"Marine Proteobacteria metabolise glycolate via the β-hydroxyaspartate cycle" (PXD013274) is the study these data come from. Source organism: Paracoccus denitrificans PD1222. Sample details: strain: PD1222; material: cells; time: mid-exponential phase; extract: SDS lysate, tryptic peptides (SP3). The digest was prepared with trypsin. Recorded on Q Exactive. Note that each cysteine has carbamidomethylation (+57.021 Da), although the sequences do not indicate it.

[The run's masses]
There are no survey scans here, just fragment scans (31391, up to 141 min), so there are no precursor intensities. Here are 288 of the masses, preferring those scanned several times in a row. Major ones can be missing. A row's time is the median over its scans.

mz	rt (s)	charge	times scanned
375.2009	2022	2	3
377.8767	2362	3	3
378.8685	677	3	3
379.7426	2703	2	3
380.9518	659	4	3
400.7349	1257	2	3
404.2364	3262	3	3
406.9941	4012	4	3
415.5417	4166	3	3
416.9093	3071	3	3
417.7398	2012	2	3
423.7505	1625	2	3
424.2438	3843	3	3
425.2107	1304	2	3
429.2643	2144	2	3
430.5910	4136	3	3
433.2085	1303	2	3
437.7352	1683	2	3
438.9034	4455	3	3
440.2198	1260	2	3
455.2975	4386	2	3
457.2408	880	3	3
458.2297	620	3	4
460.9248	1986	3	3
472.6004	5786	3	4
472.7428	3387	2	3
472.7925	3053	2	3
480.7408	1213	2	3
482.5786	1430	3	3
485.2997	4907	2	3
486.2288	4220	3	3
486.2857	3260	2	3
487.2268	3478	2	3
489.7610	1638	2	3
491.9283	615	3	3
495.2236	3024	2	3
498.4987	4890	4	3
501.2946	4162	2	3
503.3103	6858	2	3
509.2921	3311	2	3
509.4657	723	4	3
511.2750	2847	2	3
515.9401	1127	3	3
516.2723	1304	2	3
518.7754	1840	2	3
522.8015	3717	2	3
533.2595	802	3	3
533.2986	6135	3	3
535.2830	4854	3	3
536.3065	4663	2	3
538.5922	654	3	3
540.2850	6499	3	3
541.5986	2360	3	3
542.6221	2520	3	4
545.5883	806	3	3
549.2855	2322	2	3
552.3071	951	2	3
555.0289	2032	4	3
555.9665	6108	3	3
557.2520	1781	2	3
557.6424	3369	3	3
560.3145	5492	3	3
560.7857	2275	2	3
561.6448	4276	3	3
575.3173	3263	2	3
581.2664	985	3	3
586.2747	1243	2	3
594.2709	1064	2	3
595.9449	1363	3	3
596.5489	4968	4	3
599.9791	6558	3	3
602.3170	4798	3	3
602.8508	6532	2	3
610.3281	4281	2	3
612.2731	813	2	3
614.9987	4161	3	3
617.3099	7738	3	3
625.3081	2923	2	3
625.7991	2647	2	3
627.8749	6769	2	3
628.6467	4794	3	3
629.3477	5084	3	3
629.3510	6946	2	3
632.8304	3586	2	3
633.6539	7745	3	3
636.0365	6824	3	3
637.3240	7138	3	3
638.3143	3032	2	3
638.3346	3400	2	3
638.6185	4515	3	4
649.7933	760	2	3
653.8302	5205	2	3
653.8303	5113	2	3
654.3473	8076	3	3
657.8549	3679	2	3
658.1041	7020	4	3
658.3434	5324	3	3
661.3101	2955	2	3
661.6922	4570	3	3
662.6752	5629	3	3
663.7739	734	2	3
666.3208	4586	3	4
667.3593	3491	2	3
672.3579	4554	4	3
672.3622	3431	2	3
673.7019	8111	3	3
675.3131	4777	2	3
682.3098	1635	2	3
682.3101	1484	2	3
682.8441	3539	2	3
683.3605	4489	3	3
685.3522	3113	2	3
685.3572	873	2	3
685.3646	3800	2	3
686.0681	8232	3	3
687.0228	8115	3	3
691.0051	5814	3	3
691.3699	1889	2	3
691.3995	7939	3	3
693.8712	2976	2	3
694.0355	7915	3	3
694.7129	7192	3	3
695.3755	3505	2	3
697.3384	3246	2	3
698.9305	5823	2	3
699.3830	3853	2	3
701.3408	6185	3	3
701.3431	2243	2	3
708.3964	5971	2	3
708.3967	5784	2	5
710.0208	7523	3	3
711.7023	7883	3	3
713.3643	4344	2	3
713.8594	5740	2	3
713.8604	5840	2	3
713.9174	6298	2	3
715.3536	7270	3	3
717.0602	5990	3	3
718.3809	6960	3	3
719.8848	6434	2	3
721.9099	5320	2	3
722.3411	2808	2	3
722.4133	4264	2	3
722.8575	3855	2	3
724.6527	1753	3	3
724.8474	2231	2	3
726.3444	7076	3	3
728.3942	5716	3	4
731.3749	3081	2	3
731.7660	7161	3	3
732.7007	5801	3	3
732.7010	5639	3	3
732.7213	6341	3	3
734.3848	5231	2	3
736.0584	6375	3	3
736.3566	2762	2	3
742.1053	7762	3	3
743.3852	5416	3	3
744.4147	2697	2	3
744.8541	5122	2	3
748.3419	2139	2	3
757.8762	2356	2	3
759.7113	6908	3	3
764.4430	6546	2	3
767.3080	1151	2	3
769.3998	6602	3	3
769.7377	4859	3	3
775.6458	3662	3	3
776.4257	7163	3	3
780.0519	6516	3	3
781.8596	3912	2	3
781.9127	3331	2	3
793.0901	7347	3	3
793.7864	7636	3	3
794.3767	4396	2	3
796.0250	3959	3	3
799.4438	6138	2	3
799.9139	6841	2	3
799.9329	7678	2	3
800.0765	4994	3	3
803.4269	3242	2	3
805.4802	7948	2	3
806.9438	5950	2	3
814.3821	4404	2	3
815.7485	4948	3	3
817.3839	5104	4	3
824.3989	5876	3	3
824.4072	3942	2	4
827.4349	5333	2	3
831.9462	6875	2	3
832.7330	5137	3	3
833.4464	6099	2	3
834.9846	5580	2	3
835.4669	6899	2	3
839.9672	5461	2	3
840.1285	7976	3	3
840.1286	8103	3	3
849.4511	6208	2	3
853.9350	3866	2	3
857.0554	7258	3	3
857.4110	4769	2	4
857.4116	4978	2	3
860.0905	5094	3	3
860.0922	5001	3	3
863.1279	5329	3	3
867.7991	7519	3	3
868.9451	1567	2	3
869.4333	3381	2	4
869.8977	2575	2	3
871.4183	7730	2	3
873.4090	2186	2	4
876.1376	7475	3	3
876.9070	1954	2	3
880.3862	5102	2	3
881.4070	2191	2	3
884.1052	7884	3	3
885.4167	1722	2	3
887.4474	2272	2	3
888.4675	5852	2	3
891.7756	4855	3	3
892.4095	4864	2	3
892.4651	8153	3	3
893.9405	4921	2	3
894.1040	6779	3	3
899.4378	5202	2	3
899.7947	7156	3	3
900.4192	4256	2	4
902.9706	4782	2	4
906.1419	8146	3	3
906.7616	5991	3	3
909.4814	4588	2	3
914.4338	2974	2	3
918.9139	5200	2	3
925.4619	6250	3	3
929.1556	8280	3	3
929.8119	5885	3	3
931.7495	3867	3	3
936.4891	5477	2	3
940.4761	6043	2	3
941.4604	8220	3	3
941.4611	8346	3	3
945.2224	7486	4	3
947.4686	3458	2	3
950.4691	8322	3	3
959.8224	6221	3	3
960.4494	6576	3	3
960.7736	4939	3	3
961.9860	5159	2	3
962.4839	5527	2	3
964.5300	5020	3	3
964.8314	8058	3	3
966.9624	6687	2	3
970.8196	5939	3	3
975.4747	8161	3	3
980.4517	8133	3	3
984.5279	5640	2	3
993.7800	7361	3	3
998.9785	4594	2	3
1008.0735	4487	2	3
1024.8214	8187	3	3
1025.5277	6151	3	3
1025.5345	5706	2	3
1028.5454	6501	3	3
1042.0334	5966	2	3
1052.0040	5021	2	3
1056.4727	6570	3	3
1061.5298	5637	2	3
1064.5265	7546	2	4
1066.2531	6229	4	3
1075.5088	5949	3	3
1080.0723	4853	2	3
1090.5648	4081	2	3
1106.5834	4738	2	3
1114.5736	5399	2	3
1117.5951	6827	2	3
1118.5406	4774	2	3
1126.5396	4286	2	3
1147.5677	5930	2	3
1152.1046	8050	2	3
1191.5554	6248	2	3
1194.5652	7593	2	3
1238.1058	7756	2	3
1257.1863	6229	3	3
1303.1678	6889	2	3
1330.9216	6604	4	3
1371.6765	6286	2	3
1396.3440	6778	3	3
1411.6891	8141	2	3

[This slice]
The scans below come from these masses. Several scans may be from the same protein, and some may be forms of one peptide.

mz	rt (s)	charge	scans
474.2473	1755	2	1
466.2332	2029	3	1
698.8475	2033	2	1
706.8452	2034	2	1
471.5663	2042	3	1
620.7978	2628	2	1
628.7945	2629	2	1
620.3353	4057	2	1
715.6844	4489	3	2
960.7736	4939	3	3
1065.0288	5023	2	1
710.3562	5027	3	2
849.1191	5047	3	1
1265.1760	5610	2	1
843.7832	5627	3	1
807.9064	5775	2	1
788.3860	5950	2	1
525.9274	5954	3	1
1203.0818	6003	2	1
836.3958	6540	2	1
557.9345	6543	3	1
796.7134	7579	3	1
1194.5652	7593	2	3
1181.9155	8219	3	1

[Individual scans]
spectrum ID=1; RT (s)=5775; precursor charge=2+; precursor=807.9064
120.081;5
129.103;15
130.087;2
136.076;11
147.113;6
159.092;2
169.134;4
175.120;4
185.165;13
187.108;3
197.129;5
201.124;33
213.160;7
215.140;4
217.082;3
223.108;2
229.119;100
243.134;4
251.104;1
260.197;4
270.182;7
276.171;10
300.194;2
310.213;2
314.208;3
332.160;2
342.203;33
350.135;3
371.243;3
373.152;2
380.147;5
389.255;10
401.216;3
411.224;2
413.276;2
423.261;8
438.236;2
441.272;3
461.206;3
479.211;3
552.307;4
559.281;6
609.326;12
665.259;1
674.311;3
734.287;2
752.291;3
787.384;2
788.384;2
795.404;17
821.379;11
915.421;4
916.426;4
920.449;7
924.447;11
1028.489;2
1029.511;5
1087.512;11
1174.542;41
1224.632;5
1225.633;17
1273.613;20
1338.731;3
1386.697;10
Plausible peptides:
1. VEIVSYEWGEYLK [99%]
Peak annotations: y1-H2O (129.10), y1-NH3 (130.09), imm(Y) (136.08), y1 (147.11), imm(W) (159.09), IV-CO internal (185.17), VS internal (187.11), a2 (201.12), IV internal (213.16), EI-CO internal (215.14), SY-CO internal (223.11), b2 (229.12), EI internal (243.13), SY internal (251.10), y2 (260.20), IVS internal (300.19), a3 (314.21), b3 (342.20), GEY internal (350.14), EWG internal (373.15), SYE internal (380.15), a4 (413.28), y3 (423.26), b4 (441.27), VSYE internal (479.21), y4 (552.31), y5 (609.33), y6 (795.40), y7 (924.45), y8 (1087.51), y9 (1174.54), y10 (1273.61), y11 (1386.70)

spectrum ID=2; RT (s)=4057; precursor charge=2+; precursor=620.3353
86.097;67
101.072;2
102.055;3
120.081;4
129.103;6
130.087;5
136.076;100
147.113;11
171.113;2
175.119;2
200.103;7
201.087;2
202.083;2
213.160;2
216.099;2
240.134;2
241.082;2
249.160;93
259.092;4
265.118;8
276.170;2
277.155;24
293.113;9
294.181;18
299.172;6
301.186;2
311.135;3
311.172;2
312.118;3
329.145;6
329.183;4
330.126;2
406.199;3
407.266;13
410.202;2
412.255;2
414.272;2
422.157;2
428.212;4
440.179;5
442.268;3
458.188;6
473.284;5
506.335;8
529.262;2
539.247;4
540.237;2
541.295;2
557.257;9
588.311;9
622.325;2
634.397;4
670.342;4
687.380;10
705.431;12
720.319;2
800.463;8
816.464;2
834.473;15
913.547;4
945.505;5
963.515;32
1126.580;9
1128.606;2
Plausible peptides:
1. LYEEAQVIFK [99%]
Peak annotations: imm(L/I) (86.10), imm(Q) (101.07), imm(E) (102.06), imm(F) (120.08), y1-H2O (129.10), y1-NH3 (130.09), imm(Y) (136.08), y1 (147.11), AQ internal (200.10), EA internal (201.09), VI internal (213.16), EE-H2O internal (241.08), a2 (249.16), EE internal (259.09), YE-CO internal (265.12), y2-H2O (276.17), b2 (277.16), YE internal (293.11), y2 (294.18), AQV internal (299.17), EAQ-H2O internal (311.14), EAQ internal (329.15), b3 (406.20), y3 (407.27), AQVI internal (412.26), YEE internal (422.16), EAQV internal (428.21), EEAQ internal (458.19), y4 (506.34), y5 (634.40), y6 (705.43), y7-H2O (816.46), y7 (834.47), y8-H2O (945.51), y8 (963.52), y9 (1126.58)

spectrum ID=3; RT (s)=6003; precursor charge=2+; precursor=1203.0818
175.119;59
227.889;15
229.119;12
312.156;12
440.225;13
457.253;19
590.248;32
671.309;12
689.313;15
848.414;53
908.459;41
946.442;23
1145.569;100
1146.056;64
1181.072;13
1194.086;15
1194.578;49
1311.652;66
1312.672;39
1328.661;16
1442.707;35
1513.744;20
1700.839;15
Plausible peptides:
1. DLTMEVWAMPVQRPYMPNAR [90%]
Peak annotations: y1 (175.12), b2 (229.12), b3-H2O (312.16), y4-NH3 (440.23), y4 (457.25), b5 (590.25), b6-H2O (671.31), b6 (689.31), y7 (848.41), y15^2+ (908.46), b8 (946.44), y19^2+ (1145.57), parent-H2O^2+ (1194.09), parent-NH3^2+ (1194.58), y11-NH3 (1311.65), y12-NH3 (1442.71), y13-NH3 (1513.74)

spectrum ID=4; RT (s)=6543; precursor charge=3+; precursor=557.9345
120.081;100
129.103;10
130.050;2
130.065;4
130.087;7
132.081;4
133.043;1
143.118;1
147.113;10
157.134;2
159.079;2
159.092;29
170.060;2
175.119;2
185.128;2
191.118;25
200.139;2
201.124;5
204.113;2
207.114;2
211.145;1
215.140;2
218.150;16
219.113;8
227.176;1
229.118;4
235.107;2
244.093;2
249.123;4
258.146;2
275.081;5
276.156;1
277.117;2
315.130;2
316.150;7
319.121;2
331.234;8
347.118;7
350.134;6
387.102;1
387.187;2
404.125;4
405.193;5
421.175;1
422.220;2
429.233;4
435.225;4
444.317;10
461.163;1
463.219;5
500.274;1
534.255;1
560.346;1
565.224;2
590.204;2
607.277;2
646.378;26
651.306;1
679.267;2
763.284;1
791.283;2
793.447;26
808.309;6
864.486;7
Plausible peptides:
1. AFWCNEAFSDLLAK [99%]
Peak annotations: imm(F) (120.08), y1-H2O (129.10), y1-NH3 (130.09), imm(C(cam)) (133.04), y1 (147.11), LA-CO internal (157.13), imm(W) (159.09), LA internal (185.13), a2 (191.12), y2-H2O (200.14), y2-NH3 (201.12), FS-CO internal (207.11), y2 (218.15), b2 (219.11), LL internal (227.18), DL internal (229.12), FS internal (235.11), NE internal (244.09), CN internal (275.08), NEA internal (315.13), SDL internal (316.15), WC-CO internal (319.12), y3 (331.23), WC internal (347.12), FSD internal (350.13), CNE internal (404.13), b3 (405.19), AFSD internal (421.18), SDLL internal (429.23), y4 (444.32), WCN internal (461.16), FSDL internal (463.22), y13^3+ (534.26), b4 (565.22), WCNE internal (590.20), y6 (646.38), b5 (679.27), b6-NH3 (791.28), y7 (793.45), b6 (808.31), y8 (864.49)

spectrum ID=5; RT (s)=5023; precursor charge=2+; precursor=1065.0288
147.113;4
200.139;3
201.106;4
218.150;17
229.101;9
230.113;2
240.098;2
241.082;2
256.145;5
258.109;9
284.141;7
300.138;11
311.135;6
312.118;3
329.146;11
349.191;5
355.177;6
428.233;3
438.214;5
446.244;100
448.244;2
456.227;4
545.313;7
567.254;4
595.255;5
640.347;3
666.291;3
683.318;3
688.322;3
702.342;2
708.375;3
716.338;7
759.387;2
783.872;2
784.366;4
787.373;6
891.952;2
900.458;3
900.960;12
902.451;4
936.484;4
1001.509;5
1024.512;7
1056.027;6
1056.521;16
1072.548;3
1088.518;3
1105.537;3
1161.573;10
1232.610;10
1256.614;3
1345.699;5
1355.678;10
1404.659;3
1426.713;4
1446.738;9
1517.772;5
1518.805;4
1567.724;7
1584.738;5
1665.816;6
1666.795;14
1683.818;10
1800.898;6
Plausible peptides:
1. QEAPWATLAHSTQYVPMAK [99%]
Peak annotations: y1 (147.11), y2-H2O (200.14), PM-CO internal (201.11), y2 (218.15), PM internal (229.10), a2 (230.11), b2-H2O (240.10), b2-NH3 (241.08), PW-CO internal (256.15), b2 (258.11), PW internal (284.14), PMA internal (300.14), b3-H2O (311.14), b3-NH3 (312.12), b3 (329.15), y3 (349.19), APW internal (355.18), y4-H2O (428.23), y4 (446.24), PWAT internal (456.23), y5 (545.31), b5-NH3 (595.26), PWATLA internal (640.35), b6-NH3 (666.29), b6 (683.32), b13-H2O^2+ (702.34), y6 (708.38), y14^2+ (759.39), b14-H2O^2+ (783.87), b7 (784.37), y16-H2O^2+ (891.95), y16^2+ (900.96), y17^2+ (936.48), y9 (1024.51), parent-H2O^2+ (1056.03), parent-NH3^2+ (1056.52), b10-NH3 (1088.52), b10 (1105.54), y10 (1161.57), y11 (1232.61), y12 (1345.70), b13-NH3 (1404.66), y13 (1446.74), y14 (1517.77), b14-NH3 (1567.72), b14 (1584.74), b15-H2O (1665.82), b15-NH3 (1666.80), b15 (1683.82), y16 (1800.90)

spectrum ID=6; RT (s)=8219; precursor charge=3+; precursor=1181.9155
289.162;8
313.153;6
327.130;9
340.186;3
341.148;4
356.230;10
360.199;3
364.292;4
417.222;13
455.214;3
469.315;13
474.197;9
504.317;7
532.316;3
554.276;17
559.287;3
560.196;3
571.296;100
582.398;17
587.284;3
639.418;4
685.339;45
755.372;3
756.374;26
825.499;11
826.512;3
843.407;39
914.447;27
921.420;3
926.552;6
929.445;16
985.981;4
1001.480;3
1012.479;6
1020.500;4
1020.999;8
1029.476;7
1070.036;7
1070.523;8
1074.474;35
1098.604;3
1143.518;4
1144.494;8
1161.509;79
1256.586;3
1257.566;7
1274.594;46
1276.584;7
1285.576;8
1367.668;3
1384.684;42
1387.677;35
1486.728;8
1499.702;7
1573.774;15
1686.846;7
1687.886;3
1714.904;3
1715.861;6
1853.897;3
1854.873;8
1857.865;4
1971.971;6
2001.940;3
Plausible peptides:
1. KGAVILGWTGDNGDPDNFLSVLLSCASANPGGANR [99%]
Peak annotations: y2 (289.16), PDN internal (327.13), b4 (356.23), y3 (360.20), y4 (417.22), b5 (469.32), PDNF internal (474.20), y6-NH3 (554.28), y6 (571.30), b6 (582.40), PDNFL internal (587.28), b7 (639.42), y7 (685.34), y8 (756.37), b8 (825.50), y9 (843.41), y10 (914.45), b9 (926.55), b18^2+ (929.45), b19^2+ (985.98), b20-H2O^2+ (1020.50), b20-NH3^2+ (1021.00), b21-H2O^2+ (1070.04), b21-NH3^2+ (1070.52), y11 (1074.47), b11 (1098.60), y12-NH3 (1144.49), y12 (1161.51), y13-H2O (1256.59), y13-NH3 (1257.57), y13 (1274.59), b14-NH3 (1367.67), b14 (1384.68), y14 (1387.68), y15 (1486.73), y16 (1573.77), y17 (1686.85), b18 (1857.87)

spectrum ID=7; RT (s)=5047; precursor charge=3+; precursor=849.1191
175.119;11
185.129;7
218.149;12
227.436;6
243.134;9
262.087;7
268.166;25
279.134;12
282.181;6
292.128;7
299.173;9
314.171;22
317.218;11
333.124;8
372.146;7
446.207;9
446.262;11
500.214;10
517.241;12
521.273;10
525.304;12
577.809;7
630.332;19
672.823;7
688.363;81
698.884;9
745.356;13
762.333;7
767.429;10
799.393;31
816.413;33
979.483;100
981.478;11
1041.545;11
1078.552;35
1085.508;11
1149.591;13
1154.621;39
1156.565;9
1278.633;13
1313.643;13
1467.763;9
Plausible peptides:
1. ALNM[Oxidation]ALDKPALIEAVYQGNAEVAK [99%]
Peak annotations: b2 (185.13), y2 (218.15), IE internal (243.13), NM[Oxidation] internal (262.09), PAL internal (282.18), YQ internal (292.13), b3 (299.17), IEA internal (314.17), y3 (317.22), NM[Oxidation]A internal (333.12), b4 (446.21), y4 (446.26), b5-NH3 (500.21), b5 (517.24), b10^2+ (521.27), b11^2+ (577.81), b6 (630.33), y7 (688.36), b13^2+ (698.88), b7 (745.36), y8-NH3 (799.39), y8 (816.41), y9 (979.48), b10 (1041.55), y10 (1078.55), y11 (1149.59), b11 (1154.62), y12 (1278.63)

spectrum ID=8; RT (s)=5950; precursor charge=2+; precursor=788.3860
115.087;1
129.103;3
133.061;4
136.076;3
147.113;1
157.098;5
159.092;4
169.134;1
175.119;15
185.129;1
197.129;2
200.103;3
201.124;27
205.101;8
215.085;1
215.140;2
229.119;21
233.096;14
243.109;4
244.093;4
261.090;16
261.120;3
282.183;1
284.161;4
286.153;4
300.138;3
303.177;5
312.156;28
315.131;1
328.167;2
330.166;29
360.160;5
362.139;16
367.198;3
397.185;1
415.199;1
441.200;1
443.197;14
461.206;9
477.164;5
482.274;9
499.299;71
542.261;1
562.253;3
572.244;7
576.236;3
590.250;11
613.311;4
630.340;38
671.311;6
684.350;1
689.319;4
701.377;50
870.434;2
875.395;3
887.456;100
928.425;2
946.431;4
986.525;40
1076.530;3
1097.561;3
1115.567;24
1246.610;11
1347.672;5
Compared with scan 3, the neutral mass is about 829.39 Da lighter. The peaks in common include that scan's b2, b5, b6, b8 and y1.
Plausible peptides:
1. DLTMEVWAMPVQR [99%]
Peak annotations: imm(W) (159.09), PV-CO internal (169.13), y1 (175.12), PV internal (197.13), a2 (201.12), TM-CO internal (205.10), TM-H2O internal (215.09), LT internal (215.14), b2 (229.12), TM internal (233.10), ME internal (261.09), y2-NH3 (286.15), AMP internal (300.14), y2 (303.18), b3-H2O (312.16), MPV internal (328.17), b3 (330.17), MEV internal (360.16), TME internal (362.14), EVW-H2O internal (397.19), EVW internal (415.20), b4-H2O (443.20), b4 (461.21), y4-NH3 (482.27), y4 (499.30), a5 (562.25), b5-H2O (572.24), b5 (590.25), y5-NH3 (613.31), y5 (630.34), b6-H2O (671.31), y6-NH3 (684.35), b6 (689.32), y6 (701.38), y7-NH3 (870.43), b7 (875.40), y7 (887.46), b8-H2O (928.43), b8 (946.43), y8 (986.53), y9-H2O (1097.56), y9 (1115.57), y10 (1246.61)

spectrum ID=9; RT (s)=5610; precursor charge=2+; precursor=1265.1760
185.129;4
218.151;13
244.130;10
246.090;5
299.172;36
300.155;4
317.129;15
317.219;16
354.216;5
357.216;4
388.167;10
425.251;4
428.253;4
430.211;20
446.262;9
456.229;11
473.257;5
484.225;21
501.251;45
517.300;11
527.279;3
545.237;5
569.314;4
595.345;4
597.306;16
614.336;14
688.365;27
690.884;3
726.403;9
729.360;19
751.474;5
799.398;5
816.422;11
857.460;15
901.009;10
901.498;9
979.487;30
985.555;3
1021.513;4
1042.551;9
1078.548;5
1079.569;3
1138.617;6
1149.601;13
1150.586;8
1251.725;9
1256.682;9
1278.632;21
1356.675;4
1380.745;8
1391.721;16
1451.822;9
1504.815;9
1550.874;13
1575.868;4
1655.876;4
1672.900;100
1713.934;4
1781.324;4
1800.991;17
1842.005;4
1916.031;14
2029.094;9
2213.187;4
Compared with scan 7, this peptide measures about 16.00 Da lighter. The peaks in common include that scan's y3, y4, y7, y8, y9, y10, y11 and y12. Shifted by that mass: that scan's b4 to 430.21, b5 to 501.25, b6 to 614.34, b7 to 729.36, b11 to 1138.62.
Plausible peptides:
1. ALNMALDKPALIEAVYQGNAEVAK [99%]
Peak annotations: b2 (185.13), y2 (218.15), DK internal (244.13), NM internal (246.09), b3 (299.17), ALD internal (300.16), NMA internal (317.13), y3 (317.22), LDK internal (357.22), y4-H2O (428.25), b4 (430.21), y4 (446.26), a5 (473.26), b5-NH3 (484.23), b5 (501.25), y5 (517.30), PALIEA internal (595.35), b6-NH3 (597.31), b6 (614.34), y7 (688.37), b13^2+ (690.88), b14^2+ (726.40), b7 (729.36), y8-NH3 (799.40), y8 (816.42), b8 (857.46), y17^2+ (901.01), y9 (979.49), b20^2+ (1042.55), y10 (1078.55), b11 (1138.62), y11 (1149.60), b12 (1251.73), parent-NH3^2+ (1256.68), y12 (1278.63), b13 (1380.75), y13 (1391.72), y14 (1504.82), b15 (1550.87), y15 (1575.87), y16-NH3 (1655.88), y16 (1672.90), b16 (1713.93), y17 (1800.99), b17 (1842.01), y18 (1916.03), y19 (2029.09), y21-H2O (2213.19)

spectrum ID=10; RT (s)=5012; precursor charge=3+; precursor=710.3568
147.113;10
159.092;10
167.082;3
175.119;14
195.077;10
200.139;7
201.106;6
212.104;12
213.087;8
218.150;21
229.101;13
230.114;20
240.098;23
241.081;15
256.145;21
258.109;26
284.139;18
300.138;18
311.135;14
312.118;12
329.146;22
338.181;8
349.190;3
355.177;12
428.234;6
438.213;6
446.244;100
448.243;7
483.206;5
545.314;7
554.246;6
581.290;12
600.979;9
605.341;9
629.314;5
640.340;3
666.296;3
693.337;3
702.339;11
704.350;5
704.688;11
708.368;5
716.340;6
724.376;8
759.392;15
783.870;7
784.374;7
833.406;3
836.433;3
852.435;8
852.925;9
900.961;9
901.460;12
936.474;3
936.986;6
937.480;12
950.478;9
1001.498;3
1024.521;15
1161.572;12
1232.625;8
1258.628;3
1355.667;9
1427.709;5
Same neutral mass as scan 5, at another charge and at about the same time. Shared peaks include that scan's y5, y6, y9, y10, y11, y14^2+, y16^2+ and y17^2+.
Plausible peptides:
1. QEAPWATLAHSTQYVPMAK [99%]
Peak annotations: y1 (147.11), imm(W) (159.09), y2-H2O (200.14), PM-CO internal (201.11), y2 (218.15), PM internal (229.10), a2 (230.11), b2-H2O (240.10), b2-NH3 (241.08), PW-CO internal (256.15), b2 (258.11), PW internal (284.14), PMA internal (300.14), b3-H2O (311.14), b3-NH3 (312.12), b3 (329.15), y3 (349.19), APW internal (355.18), y4-H2O (428.23), y4 (446.24), y5 (545.31), y10^2+ (581.29), y16^3+ (600.98), b6-NH3 (666.30), b13-H2O^2+ (702.34), parent-H2O^3+ (704.35), parent-NH3^3+ (704.69), y6 (708.37), y14^2+ (759.39), b14-H2O^2+ (783.87), b7 (784.37), b15-H2O^2+ (833.41), y7 (836.43), y15^2+ (852.44), y16^2+ (900.96), y16^2+ isotope (901.46), y17^2+ (936.47), y8 (937.48), b9-H2O (950.48), y9 (1024.52), y10 (1161.57), y11 (1232.63)

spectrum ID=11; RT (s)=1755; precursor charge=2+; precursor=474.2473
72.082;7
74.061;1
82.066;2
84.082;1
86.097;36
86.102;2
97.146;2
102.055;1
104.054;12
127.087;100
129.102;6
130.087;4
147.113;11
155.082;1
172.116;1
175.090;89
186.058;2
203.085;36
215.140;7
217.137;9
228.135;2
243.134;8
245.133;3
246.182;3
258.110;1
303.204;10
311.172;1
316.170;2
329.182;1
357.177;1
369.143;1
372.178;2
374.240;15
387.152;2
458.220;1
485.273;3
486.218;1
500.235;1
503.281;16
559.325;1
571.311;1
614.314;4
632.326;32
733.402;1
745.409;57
Plausible peptides:
1. AMLEEAGVK [99%]
Peak annotations: imm(V) (72.08), imm(K-NH3) (84.08), imm(L/I) (86.10), imm(E) (102.06), imm(M) (104.05), y1-H2O (129.10), y1-NH3 (130.09), y1 (147.11), a2 (175.09), b2 (203.09), LE-CO internal (215.14), ML-CO internal (217.14), AGV internal (228.14), LE internal (243.13), ML internal (245.13), y2 (246.18), EAG internal (258.11), y3 (303.20), b3 (316.17), EAGV internal (357.18), LEE internal (372.18), y4 (374.24), EEAG internal (387.15), y5-H2O (485.27), y5 (503.28), y6-H2O (614.31), y6 (632.33), y7 (745.41)

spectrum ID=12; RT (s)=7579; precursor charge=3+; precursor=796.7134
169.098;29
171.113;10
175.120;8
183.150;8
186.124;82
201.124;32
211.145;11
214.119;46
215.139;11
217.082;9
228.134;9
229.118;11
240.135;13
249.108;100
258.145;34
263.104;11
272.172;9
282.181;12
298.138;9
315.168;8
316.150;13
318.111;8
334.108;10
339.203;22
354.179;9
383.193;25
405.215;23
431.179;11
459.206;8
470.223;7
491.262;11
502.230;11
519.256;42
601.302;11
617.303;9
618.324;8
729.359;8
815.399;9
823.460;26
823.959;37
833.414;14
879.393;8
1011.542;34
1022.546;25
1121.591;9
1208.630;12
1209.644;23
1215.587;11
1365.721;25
Plausible peptides:
1. NVTGFVQSPLGDYAFDTVDLTE [90%]
Peak annotations: LG internal (171.11), PL-CO internal (183.15), a2 (186.12), VT internal (201.12), PL internal (211.15), b2 (214.12), LT internal (215.14), DT internal (217.08), VQ internal (228.13), DL internal (229.12), VTG-H2O internal (240.14), y2 (249.11), VTG internal (258.15), FD internal (263.10), b3-NH3 (298.14), b3 (315.17), DTV internal (316.15), b4-H2O (354.18), PLGD internal (383.19), VTGF internal (405.22), DTVD internal (431.18), y4-H2O (459.21), a5 (491.26), b5-NH3 (502.23), b5 (519.26), b6-NH3 (601.30), b6 (618.32), b7-NH3 (729.36), b8-H2O (815.40), b8 (833.41), b12 (1215.59)

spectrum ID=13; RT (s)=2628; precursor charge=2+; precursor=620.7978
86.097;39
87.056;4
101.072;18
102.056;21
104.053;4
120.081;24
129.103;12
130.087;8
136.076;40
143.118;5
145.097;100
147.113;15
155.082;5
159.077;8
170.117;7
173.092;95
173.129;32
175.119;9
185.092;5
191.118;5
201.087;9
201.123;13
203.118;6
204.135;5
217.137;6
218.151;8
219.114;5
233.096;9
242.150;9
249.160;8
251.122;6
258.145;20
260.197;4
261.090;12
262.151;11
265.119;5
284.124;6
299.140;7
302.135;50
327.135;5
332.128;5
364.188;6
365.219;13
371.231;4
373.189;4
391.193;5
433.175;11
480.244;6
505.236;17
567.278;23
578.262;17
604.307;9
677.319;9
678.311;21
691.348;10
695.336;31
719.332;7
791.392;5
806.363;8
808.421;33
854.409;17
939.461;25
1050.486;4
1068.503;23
Plausible peptides:
1. TAEMIQSDFAK [99%]
Peak annotations: imm(L/I) (86.10), imm(Q) (101.07), imm(E) (102.06), imm(M) (104.05), imm(F) (120.08), y1-H2O (129.10), y1-NH3 (130.09), a2 (145.10), y1 (147.11), b2-H2O (155.08), b2 (173.09), FA-CO internal (191.12), AE internal (201.09), y2-NH3 (201.12), y2 (218.15), FA internal (219.11), EM-CO internal (233.10), IQ internal (242.15), EM internal (261.09), b3-H2O (284.12), b3 (302.14), AEM internal (332.13), y3 (365.22), MIQ internal (373.19), b4 (433.18), y4 (480.24), y5 (567.28), y6-H2O (677.32), y6-NH3 (678.31), y6 (695.34), y7-NH3 (791.39), y7 (808.42), y8 (939.46), y9-H2O (1050.49), y9 (1068.50)
Likely co-fragmented peptide: TGVIYYENDSDVNESR, charge 3, m/z 620.95; its peaks: b2 (159.08), y1 (175.12), b3 (258.15), y2 (262.15), b4 (371.23), y3 (391.19), y4 (505.24), y5 (604.31), y6 (719.33), y7 (806.36)

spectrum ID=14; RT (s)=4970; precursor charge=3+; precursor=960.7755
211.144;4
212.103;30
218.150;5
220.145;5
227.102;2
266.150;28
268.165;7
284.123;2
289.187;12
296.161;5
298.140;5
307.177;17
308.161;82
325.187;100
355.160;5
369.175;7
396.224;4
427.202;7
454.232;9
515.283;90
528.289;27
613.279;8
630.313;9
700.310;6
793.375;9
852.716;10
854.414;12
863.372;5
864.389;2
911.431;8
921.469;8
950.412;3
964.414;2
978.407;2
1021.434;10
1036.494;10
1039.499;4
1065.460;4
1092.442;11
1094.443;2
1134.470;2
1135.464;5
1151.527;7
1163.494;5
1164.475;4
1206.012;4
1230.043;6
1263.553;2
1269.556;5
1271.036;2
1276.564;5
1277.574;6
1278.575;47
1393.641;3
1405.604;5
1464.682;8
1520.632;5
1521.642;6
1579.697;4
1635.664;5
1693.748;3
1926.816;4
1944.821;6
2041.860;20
Plausible peptides:
1. NPIPPTMWSYNDAIEDDKYDPEAAK [99%]
Peak annotations: PI internal (211.14), b2 (212.10), y2 (218.15), PE internal (227.10), y3 (289.19), PPT internal (296.16), PEA internal (298.14), b3-H2O (307.18), b3-NH3 (308.16), b3 (325.19), PEAA internal (369.18), PPTM internal (427.20), y5 (515.28), y6-NH3 (613.28), y6 (630.31), PPTMWS internal (700.31), y7 (793.38), y22^3+ (852.72), y8 (921.47), y9 (1036.49), y18^2+ (1065.46), y10 (1151.53), y21^2+ (1230.04), y11-NH3 (1263.55), y22-H2O^2+ (1269.56), y22^2+ (1278.58), y12 (1393.64), y13 (1464.68), y14 (1579.70), y15 (1693.75), y17-NH3 (1926.82)

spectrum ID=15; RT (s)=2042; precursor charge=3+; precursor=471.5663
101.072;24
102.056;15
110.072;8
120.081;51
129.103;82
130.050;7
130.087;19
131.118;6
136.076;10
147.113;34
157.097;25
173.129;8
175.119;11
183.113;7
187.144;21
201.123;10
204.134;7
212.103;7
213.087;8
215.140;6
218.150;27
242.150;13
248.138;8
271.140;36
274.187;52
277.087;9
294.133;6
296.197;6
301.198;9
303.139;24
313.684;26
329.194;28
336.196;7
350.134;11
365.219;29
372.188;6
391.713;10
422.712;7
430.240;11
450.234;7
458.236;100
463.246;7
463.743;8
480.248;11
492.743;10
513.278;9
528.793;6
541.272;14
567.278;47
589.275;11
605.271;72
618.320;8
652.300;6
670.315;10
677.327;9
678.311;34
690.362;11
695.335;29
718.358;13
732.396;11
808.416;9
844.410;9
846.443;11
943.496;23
Compared with scan 13, this peptide measures about 172.10 Da heavier. The peaks in common include scan 13's y1, y2, y3, y4, y5, y6 and y7. Shifted by that mass: scan 13's b4 to 605.27 (b5 here).
Plausible peptides:
1. RTAEM[Oxidation]IQSDFAK [99%]
Peak annotations: imm(Q) (101.07), imm(E) (102.06), imm(F) (120.08), y1-H2O (129.10), y1-NH3 (130.09), y1 (147.11), y3^2+ (183.11), y2-NH3 (201.12), y2 (218.15), IQ internal (242.15), EM[Oxidation] internal (277.09), b5-H2O^2+ (294.13), a3 (301.20), b5^2+ (303.14), b3 (329.19), SDF internal (350.13), y3 (365.22), a4 (430.24), parent-CH4SO^3+ (450.23), b4 (458.24), y4 (480.25), b5-CH4SO (541.27), y5 (567.28), b10-H2O^2+ (589.28), b5 (605.27), y6-H2O (677.33), y6-NH3 (678.31), a6 (690.36), y6 (695.34), b6 (718.36), y7 (808.42)

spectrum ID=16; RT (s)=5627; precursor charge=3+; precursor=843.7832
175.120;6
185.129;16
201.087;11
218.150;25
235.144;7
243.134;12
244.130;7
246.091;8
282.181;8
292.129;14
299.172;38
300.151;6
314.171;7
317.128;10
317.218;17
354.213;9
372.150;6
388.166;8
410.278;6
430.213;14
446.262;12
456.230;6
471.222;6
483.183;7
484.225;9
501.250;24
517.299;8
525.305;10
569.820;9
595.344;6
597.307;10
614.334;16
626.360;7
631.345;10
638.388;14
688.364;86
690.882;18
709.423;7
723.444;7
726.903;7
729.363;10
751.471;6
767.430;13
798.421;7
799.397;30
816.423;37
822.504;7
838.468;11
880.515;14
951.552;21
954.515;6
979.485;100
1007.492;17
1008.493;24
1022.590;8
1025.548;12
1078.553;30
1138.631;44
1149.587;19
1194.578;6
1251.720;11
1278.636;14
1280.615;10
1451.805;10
Same neutral mass as scan 9, at another charge and at about the same time. Shared peaks include scan 9's y4, y5, y7, y8, y9, y10, y11 and y12.
Plausible peptides:
1. ALNMALDKPALIEAVYQGNAEVAK [99%]
Peak annotations: b2 (185.13), EA internal (201.09), y2 (218.15), IE internal (243.13), DK internal (244.13), NM internal (246.09), PAL internal (282.18), YQ internal (292.13), b3 (299.17), IEA internal (314.17), NMA internal (317.13), y3 (317.22), GNAE internal (372.15), KPAL internal (410.28), b4 (430.21), y4 (446.26), b5-NH3 (484.23), b5 (501.25), y5 (517.30), b11^2+ (569.82), PALIEA internal (595.34), b6-NH3 (597.31), b6 (614.33), b12^2+ (626.36), y6 (631.35), y7 (688.36), b13^2+ (690.88), b7 (729.36), b15-NH3^2+ (767.43), y8-NH3 (799.40), y8 (816.42), b9 (954.52), y9 (979.49), b10 (1025.55), y10 (1078.55), b11 (1138.63), y11 (1149.59), b12 (1251.72), y12 (1278.64), b14 (1451.81)

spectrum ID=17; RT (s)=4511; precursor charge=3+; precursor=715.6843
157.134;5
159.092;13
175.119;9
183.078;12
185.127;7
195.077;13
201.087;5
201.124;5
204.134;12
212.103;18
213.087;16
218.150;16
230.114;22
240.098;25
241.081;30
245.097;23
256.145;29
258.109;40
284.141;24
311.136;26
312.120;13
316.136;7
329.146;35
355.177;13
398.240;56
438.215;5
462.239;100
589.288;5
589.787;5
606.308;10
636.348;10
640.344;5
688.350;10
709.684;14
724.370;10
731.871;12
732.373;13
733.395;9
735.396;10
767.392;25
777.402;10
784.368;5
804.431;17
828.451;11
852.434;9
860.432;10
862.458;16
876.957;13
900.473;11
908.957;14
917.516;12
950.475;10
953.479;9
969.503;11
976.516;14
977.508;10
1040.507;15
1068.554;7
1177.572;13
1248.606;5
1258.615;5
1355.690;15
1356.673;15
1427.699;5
Relative to scan 10, the neutral mass is about 15.98 Da heavier. Shared peaks include that scan's b2, b3, b7 and y2. Moved by the same mass: that scan's y4 to 462.24, y7 to 852.43, y8 to 953.48, y9 to 1040.51, y10 to 1177.57.
Plausible peptides:
1. QEAPWATLAHSTQYVPM[Oxidation]AK [99%]
Peak annotations: LA-CO internal (157.13), imm(W) (159.09), EA-H2O internal (183.08), LA internal (185.13), EA internal (201.09), y2-NH3 (201.12), y2 (218.15), a2 (230.11), b2-H2O (240.10), b2-NH3 (241.08), PM[Oxidation] internal (245.10), PW-CO internal (256.15), b2 (258.11), PW internal (284.14), b3-H2O (311.14), b3-NH3 (312.12), b3 (329.15), APW internal (355.18), y4-CH4SO (398.24), y4 (462.24), y10^2+ (589.29), y10^2+ isotope (589.79), y16^3+ (606.31), PWATLA internal (640.34), parent-H2O^3+ (709.68), y6 (724.37), y13^2+ (731.87), y13^2+ isotope (732.37), y14-CH4SO^2+ (735.40), y14^2+ (767.39), b7 (784.37), y7 (852.43), y15^2+ (860.43), y16-CH4SO^2+ (876.96), y16^2+ (908.96), b9-H2O (950.48), y8 (953.48), y9-CH4SO (976.52), y9 (1040.51), y10 (1177.57), y11 (1248.61)

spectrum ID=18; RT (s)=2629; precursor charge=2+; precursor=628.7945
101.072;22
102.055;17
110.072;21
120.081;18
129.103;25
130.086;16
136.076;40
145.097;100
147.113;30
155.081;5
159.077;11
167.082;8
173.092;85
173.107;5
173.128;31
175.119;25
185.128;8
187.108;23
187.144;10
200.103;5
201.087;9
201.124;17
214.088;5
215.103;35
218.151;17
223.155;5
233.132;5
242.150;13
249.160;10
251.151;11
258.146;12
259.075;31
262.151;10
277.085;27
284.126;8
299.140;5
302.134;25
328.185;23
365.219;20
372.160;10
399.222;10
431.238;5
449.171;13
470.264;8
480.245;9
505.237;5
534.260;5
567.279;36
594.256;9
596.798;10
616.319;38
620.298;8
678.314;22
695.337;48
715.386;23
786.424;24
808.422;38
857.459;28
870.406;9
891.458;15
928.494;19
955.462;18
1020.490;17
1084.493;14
Against scan 13, this peptide measures about 15.99 Da heavier. The peaks in common include scan 13's b3, y1, y2, y3, y4, y5, y6 and y7. Moved by the same mass: scan 13's b4 to 449.17, y8 to 955.46, y9 to 1084.49.
Plausible peptides:
1. TAEM[Oxidation]IQSDFAK [99%]
Peak annotations: imm(Q) (101.07), imm(E) (102.06), imm(F) (120.08), y1-H2O (129.10), y1-NH3 (130.09), a2 (145.10), y1 (147.11), b2-H2O (155.08), b2 (173.09), AE internal (201.09), y2-NH3 (201.12), y2 (218.15), IQ internal (242.15), EM[Oxidation]-H2O internal (259.08), EM[Oxidation] internal (277.09), b3-H2O (284.13), b3 (302.13), y3 (365.22), b4 (449.17), y4 (480.25), y5 (567.28), parent-CH4SO^2+ (596.80), y6-NH3 (678.31), y6 (695.34), y7 (808.42), y8-CH4SO (891.46), y8 (955.46), y9 (1084.49)
Likely co-fragmented peptide: DVLAAAVGQGAQR, charge 2, m/z 628.34; its peaks: y1 (175.12), b2 (215.10), b3 (328.19), b4 (399.22), y4 (431.24), b5 (470.26), y6 (616.32), y7 (715.39), y8 (786.42), y9 (857.46), y10 (928.49)

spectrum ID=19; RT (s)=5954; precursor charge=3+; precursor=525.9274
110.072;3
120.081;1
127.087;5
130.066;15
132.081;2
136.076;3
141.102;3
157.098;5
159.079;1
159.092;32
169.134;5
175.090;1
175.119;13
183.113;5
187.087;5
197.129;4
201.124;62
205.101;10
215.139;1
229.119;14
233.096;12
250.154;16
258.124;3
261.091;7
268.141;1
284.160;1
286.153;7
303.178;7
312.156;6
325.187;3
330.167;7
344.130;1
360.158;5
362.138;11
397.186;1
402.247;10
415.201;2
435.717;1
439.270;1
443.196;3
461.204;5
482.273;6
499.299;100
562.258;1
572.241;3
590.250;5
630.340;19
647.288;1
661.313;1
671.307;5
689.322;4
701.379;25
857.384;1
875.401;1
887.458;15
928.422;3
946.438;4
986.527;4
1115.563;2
Same neutral mass as scan 8, at another charge and at about the same time. Shared peaks include scan 8's y1, y2, y4, y5, y6, y7, y8 and y9.
Plausible peptides:
1. DLTMEVWAMPVQR [99%]
Peak annotations: imm(W) (159.09), PV-CO internal (169.13), y1 (175.12), PV internal (197.13), a2 (201.12), TM-CO internal (205.10), LT internal (215.14), b2 (229.12), TM internal (233.10), y4^2+ (250.15), WA internal (258.12), ME internal (261.09), y2-NH3 (286.15), y2 (303.18), b3-H2O (312.16), PVQ internal (325.19), b3 (330.17), TME-H2O internal (344.13), MEV internal (360.16), TME internal (362.14), EVW-H2O internal (397.19), y3 (402.25), EVW internal (415.20), y7-NH3^2+ (435.72), b4-H2O (443.20), b4 (461.20), y4-NH3 (482.27), y4 (499.30), a5 (562.26), b5-H2O (572.24), b5 (590.25), y5 (630.34), b6-H2O (671.31), b6 (689.32), y6 (701.38), b7-H2O (857.38), b7 (875.40), y7 (887.46), b8-H2O (928.42), b8 (946.44), y8 (986.53), y9 (1115.56)

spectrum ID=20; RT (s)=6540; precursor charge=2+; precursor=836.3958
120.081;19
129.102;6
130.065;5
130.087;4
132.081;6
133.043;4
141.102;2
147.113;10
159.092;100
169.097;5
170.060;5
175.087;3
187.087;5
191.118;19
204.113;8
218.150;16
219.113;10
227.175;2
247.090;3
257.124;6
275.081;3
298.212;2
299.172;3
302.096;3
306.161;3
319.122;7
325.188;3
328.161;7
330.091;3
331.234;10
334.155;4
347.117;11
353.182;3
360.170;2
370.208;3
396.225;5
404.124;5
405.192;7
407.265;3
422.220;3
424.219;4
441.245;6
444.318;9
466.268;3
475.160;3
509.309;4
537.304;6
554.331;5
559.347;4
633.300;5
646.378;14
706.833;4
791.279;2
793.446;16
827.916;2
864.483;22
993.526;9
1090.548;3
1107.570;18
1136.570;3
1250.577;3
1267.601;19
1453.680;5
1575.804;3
Same neutral mass as scan 4, at another charge and at about the same time. Shared peaks include scan 4's b3, y1, y2, y3, y4, y6, y7 and y8.
Plausible peptides:
1. AFWCNEAFSDLLAK [99%]
Peak annotations: imm(F) (120.08), y1-H2O (129.10), y1-NH3 (130.09), imm(C(cam)) (133.04), y1 (147.11), imm(W) (159.09), a2 (191.12), y2 (218.15), b2 (219.11), LL internal (227.18), CN internal (275.08), LLA internal (298.21), FW-CO internal (306.16), WC-CO internal (319.12), y3 (331.23), FW internal (334.16), WC internal (347.12), CNE internal (404.12), b3 (405.19), y4 (444.32), CNEA internal (475.16), y5 (559.35), y6 (646.38), b6-NH3 (791.28), y7 (793.45), y8 (864.48), y9 (993.53), y10-NH3 (1090.55), y10 (1107.57), y11-NH3 (1250.58), y11 (1267.60), y12 (1453.68)
Likely co-fragmented peptide: AANALLIPAPPNNIDFASTAHFLK, charge 3, m/z 836.12; its peaks: b3 (257.12), b4 (328.16), y3 (407.27), b5 (441.25), b6 (554.33), y10 (1136.57)

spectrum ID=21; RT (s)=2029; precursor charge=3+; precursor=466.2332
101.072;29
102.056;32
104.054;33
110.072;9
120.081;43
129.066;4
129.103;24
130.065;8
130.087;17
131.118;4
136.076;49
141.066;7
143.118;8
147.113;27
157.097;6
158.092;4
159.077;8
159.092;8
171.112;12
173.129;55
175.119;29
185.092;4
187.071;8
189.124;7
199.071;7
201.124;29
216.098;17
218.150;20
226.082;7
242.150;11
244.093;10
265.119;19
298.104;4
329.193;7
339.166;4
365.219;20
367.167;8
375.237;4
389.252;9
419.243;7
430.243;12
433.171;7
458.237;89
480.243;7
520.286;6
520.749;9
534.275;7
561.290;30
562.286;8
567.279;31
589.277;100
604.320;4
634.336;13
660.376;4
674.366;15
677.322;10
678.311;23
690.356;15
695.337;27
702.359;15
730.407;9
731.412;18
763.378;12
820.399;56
Against scan 15, the neutral mass is about 16.00 Da lighter. Shared peaks include scan 15's b3, b4, y1, y2, y3, y4, y5 and y6. Moved by the same mass: that scan's b5 to 589.28, b6 to 702.36.
Plausible peptides:
1. RTAEMIQSDFAK [99%]
Peak annotations: imm(Q) (101.07), imm(E) (102.06), imm(M) (104.05), imm(F) (120.08), y1-H2O (129.10), y1-NH3 (130.09), y1 (147.11), y2-NH3 (201.12), QS internal (216.10), y2 (218.15), IQ internal (242.15), b3 (329.19), y6-H2O^2+ (339.17), y3 (365.22), a4 (430.24), b4 (458.24), y4 (480.24), y5 (567.28), b5 (589.28), a6 (674.37), y6-H2O (677.32), y6-NH3 (678.31), y6 (695.34), b6 (702.36)

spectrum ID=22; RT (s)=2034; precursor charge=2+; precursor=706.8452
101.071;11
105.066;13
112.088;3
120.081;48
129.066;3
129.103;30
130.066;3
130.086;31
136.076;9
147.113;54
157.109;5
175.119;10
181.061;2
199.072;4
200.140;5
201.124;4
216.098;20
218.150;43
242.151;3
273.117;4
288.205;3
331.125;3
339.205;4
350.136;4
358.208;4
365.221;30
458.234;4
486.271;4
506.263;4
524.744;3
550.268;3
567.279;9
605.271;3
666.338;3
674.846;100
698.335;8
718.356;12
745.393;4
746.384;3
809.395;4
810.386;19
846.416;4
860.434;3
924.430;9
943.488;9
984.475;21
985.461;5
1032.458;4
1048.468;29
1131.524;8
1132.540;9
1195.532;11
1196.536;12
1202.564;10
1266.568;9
Same neutral mass as scan 15, at another charge and at about the same time. The peaks in common include scan 15's b4, b5, b6, y1, y2, y3 and y5.
Plausible peptides:
1. RTAEM[Oxidation]IQSDFAK [99%]
Peak annotations: imm(Q) (101.07), imm(R-NH3) (112.09), imm(F) (120.08), y1-H2O (129.10), y1-NH3 (130.09), y1 (147.11), y2-H2O (200.14), y2-NH3 (201.12), QS internal (216.10), y2 (218.15), IQ internal (242.15), QSD internal (331.13), SDF internal (350.14), y3 (365.22), b4 (458.23), b9^2+ (524.74), y5 (567.28), b5 (605.27), parent-CH4SO^2+ (674.85), parent-NH3^2+ (698.34), b6 (718.36), b7 (846.42), b9-CH4SO (984.48), b9 (1048.47), b10 (1195.53), b10 isotope (1196.54), b11 (1266.57)

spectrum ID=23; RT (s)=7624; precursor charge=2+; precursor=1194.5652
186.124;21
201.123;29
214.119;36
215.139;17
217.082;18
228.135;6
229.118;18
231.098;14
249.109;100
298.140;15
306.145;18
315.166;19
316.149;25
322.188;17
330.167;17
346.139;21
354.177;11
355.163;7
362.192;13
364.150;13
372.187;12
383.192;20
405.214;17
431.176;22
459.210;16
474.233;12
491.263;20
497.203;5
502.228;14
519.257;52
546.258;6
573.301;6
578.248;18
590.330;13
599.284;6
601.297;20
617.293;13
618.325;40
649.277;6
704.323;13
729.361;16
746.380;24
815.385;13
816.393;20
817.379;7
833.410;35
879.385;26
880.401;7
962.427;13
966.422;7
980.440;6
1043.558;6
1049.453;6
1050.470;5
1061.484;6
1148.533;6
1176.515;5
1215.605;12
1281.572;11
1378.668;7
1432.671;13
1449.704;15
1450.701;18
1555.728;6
Same neutral mass as scan 12, in a different charge state. The peaks in common include scan 12's b2, b3, b5, b6, b8, b12 and y2.
Plausible peptides:
1. NVTGFVQSPLGDYAFDTVDLTE [99%]
Peak annotations: a2 (186.12), VT internal (201.12), b2 (214.12), LT internal (215.14), DT internal (217.08), VQ internal (228.14), DL internal (229.12), y2-H2O (231.10), y2 (249.11), b3-NH3 (298.14), TGF internal (306.15), b3 (315.17), DTV internal (316.15), DLT internal (330.17), FDT-H2O internal (346.14), b4-H2O (354.18), b4-NH3 (355.16), y3 (362.19), FDT internal (364.15), b4 (372.19), PLGD internal (383.19), VTGF internal (405.21), DTVD internal (431.18), y4-H2O (459.21), a5 (491.26), DYAF internal (497.20), b5-NH3 (502.23), b5 (519.26), PLGDY internal (546.26), a6 (590.33), b6-NH3 (601.30), PLGDYA internal (617.29), b6 (618.33), b7-NH3 (729.36), b7 (746.38), b8-NH3 (816.39), b8 (833.41), b10 (1043.56), b12 (1215.61), b13 (1378.67), b14-NH3 (1432.67), b14 (1449.70), b14 isotope (1450.70), y14 (1555.73)

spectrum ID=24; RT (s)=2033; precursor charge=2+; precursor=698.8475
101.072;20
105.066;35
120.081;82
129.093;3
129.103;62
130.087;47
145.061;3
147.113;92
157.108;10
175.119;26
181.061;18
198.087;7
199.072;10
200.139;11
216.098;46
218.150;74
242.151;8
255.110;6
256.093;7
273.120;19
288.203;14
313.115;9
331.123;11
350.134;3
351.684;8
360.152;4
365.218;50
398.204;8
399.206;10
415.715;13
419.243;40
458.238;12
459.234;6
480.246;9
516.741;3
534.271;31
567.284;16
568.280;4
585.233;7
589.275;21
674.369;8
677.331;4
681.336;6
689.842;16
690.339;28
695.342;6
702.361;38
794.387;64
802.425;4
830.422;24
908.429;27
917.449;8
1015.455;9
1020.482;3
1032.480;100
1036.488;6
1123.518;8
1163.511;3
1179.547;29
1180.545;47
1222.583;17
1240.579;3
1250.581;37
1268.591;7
The same neutral mass as scan 21, in a different charge state and at about the same time. Shared peaks include that scan's b5, b6, y1, y2, y3, y4, y5 and y6.
Plausible peptides:
1. RTAEMIQSDFAK [99%]
Peak annotations: imm(Q) (101.07), imm(F) (120.08), y1-H2O (129.10), y1-NH3 (130.09), y1 (147.11), QS-H2O internal (198.09), y2-H2O (200.14), QS internal (216.10), y2 (218.15), IQ internal (242.15), QSD-H2O internal (313.12), QSD internal (331.12), SDF internal (350.13), b6^2+ (351.68), y3 (365.22), b7^2+ (415.72), b4 (458.24), b8^2+ (459.23), y4 (480.25), b9^2+ (516.74), y5 (567.28), b5 (589.28), a6 (674.37), y6-H2O (677.33), parent-H2O^2+ (689.84), parent-NH3^2+ (690.34), y6 (695.34), b6 (702.36), a7 (802.43), b7 (830.42), b8 (917.45), b9-NH3 (1015.46), b9 (1032.48), b10 (1179.55), y11-H2O (1222.58), y11 (1240.58), b11 (1250.58)

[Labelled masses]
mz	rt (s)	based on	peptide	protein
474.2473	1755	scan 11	AMLEEAGVK	Extracellular solute-binding protein, family 5 (A1B2M4)
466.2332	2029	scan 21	RTAEMIQSDFAK	Extracellular solute-binding protein, family 5 (A1B2M4)
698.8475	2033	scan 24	RTAEMIQSDFAK	Extracellular solute-binding protein, family 5 (A1B2M4)
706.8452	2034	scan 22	RTAEM[Oxidation]IQSDFAK	Extracellular solute-binding protein, family 5 (A1B2M4)
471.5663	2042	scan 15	RTAEM[Oxidation]IQSDFAK	Extracellular solute-binding protein, family 5 (A1B2M4)
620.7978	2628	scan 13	TAEMIQSDFAK	Extracellular solute-binding protein, family 5 (A1B2M4)
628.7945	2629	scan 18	TAEM[Oxidation]IQSDFAK	Extracellular solute-binding protein, family 5 (A1B2M4)
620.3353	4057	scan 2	LYEEAQVIFK	Extracellular solute-binding protein, family 5 (A1B2M4)
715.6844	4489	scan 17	QEAPWATLAHSTQYVPM[Oxidation]AK	Extracellular solute-binding protein, family 5 (A1B2M4)
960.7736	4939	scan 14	NPIPPTMWSYNDAIEDDKYDPEAAK	Extracellular solute-binding protein, family 5 (A1B2M4)
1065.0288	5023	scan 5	QEAPWATLAHSTQYVPMAK	Extracellular solute-binding protein, family 5 (A1B2M4)
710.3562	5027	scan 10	QEAPWATLAHSTQYVPMAK	Extracellular solute-binding protein, family 5 (A1B2M4)
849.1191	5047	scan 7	ALNM[Oxidation]ALDKPALIEAVYQGNAEVAK	Extracellular solute-binding protein, family 5 (A1B2M4)
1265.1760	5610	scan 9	ALNMALDKPALIEAVYQGNAEVAK	Extracellular solute-binding protein, family 5 (A1B2M4)
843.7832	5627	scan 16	ALNMALDKPALIEAVYQGNAEVAK	Extracellular solute-binding protein, family 5 (A1B2M4)
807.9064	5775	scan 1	VEIVSYEWGEYLK	Extracellular solute-binding protein, family 5 (A1B2M4)
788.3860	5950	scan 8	DLTMEVWAMPVQR	Extracellular solute-binding protein, family 5 (A1B2M4)
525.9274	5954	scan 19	DLTMEVWAMPVQR	Extracellular solute-binding protein, family 5 (A1B2M4)
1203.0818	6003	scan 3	DLTMEVWAMPVQRPYMPNAR	Extracellular solute-binding protein, family 5 (A1B2M4)
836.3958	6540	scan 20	AFWCNEAFSDLLAK	Extracellular solute-binding protein, family 5 (A1B2M4)
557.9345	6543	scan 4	AFWCNEAFSDLLAK	Extracellular solute-binding protein, family 5 (A1B2M4)
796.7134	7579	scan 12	NVTGFVQSPLGDYAFDTVDLTE	Extracellular solute-binding protein, family 5 (A1B2M4)
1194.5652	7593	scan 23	NVTGFVQSPLGDYAFDTVDLTE	Extracellular solute-binding protein, family 5 (A1B2M4)
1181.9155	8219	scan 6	KGAVILGWTGDNGDPDNFLSVLLSCASANPGGANR	Extracellular solute-binding protein, family 5 (A1B2M4)

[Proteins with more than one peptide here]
- Scans 1, 2, 3, 4, 5, 6, 7, 8, 9, 10, 11, 12, 13, 14, 15, 16, 17, 18, 19, 20, 21, 22, 23 and 24: 13 peptides of Extracellular solute-binding protein, family 5 (Pden_1671, A1B2M4). These scans cover residues 313-402, 407-419, 427-475 and 488-538 of its 538 residues.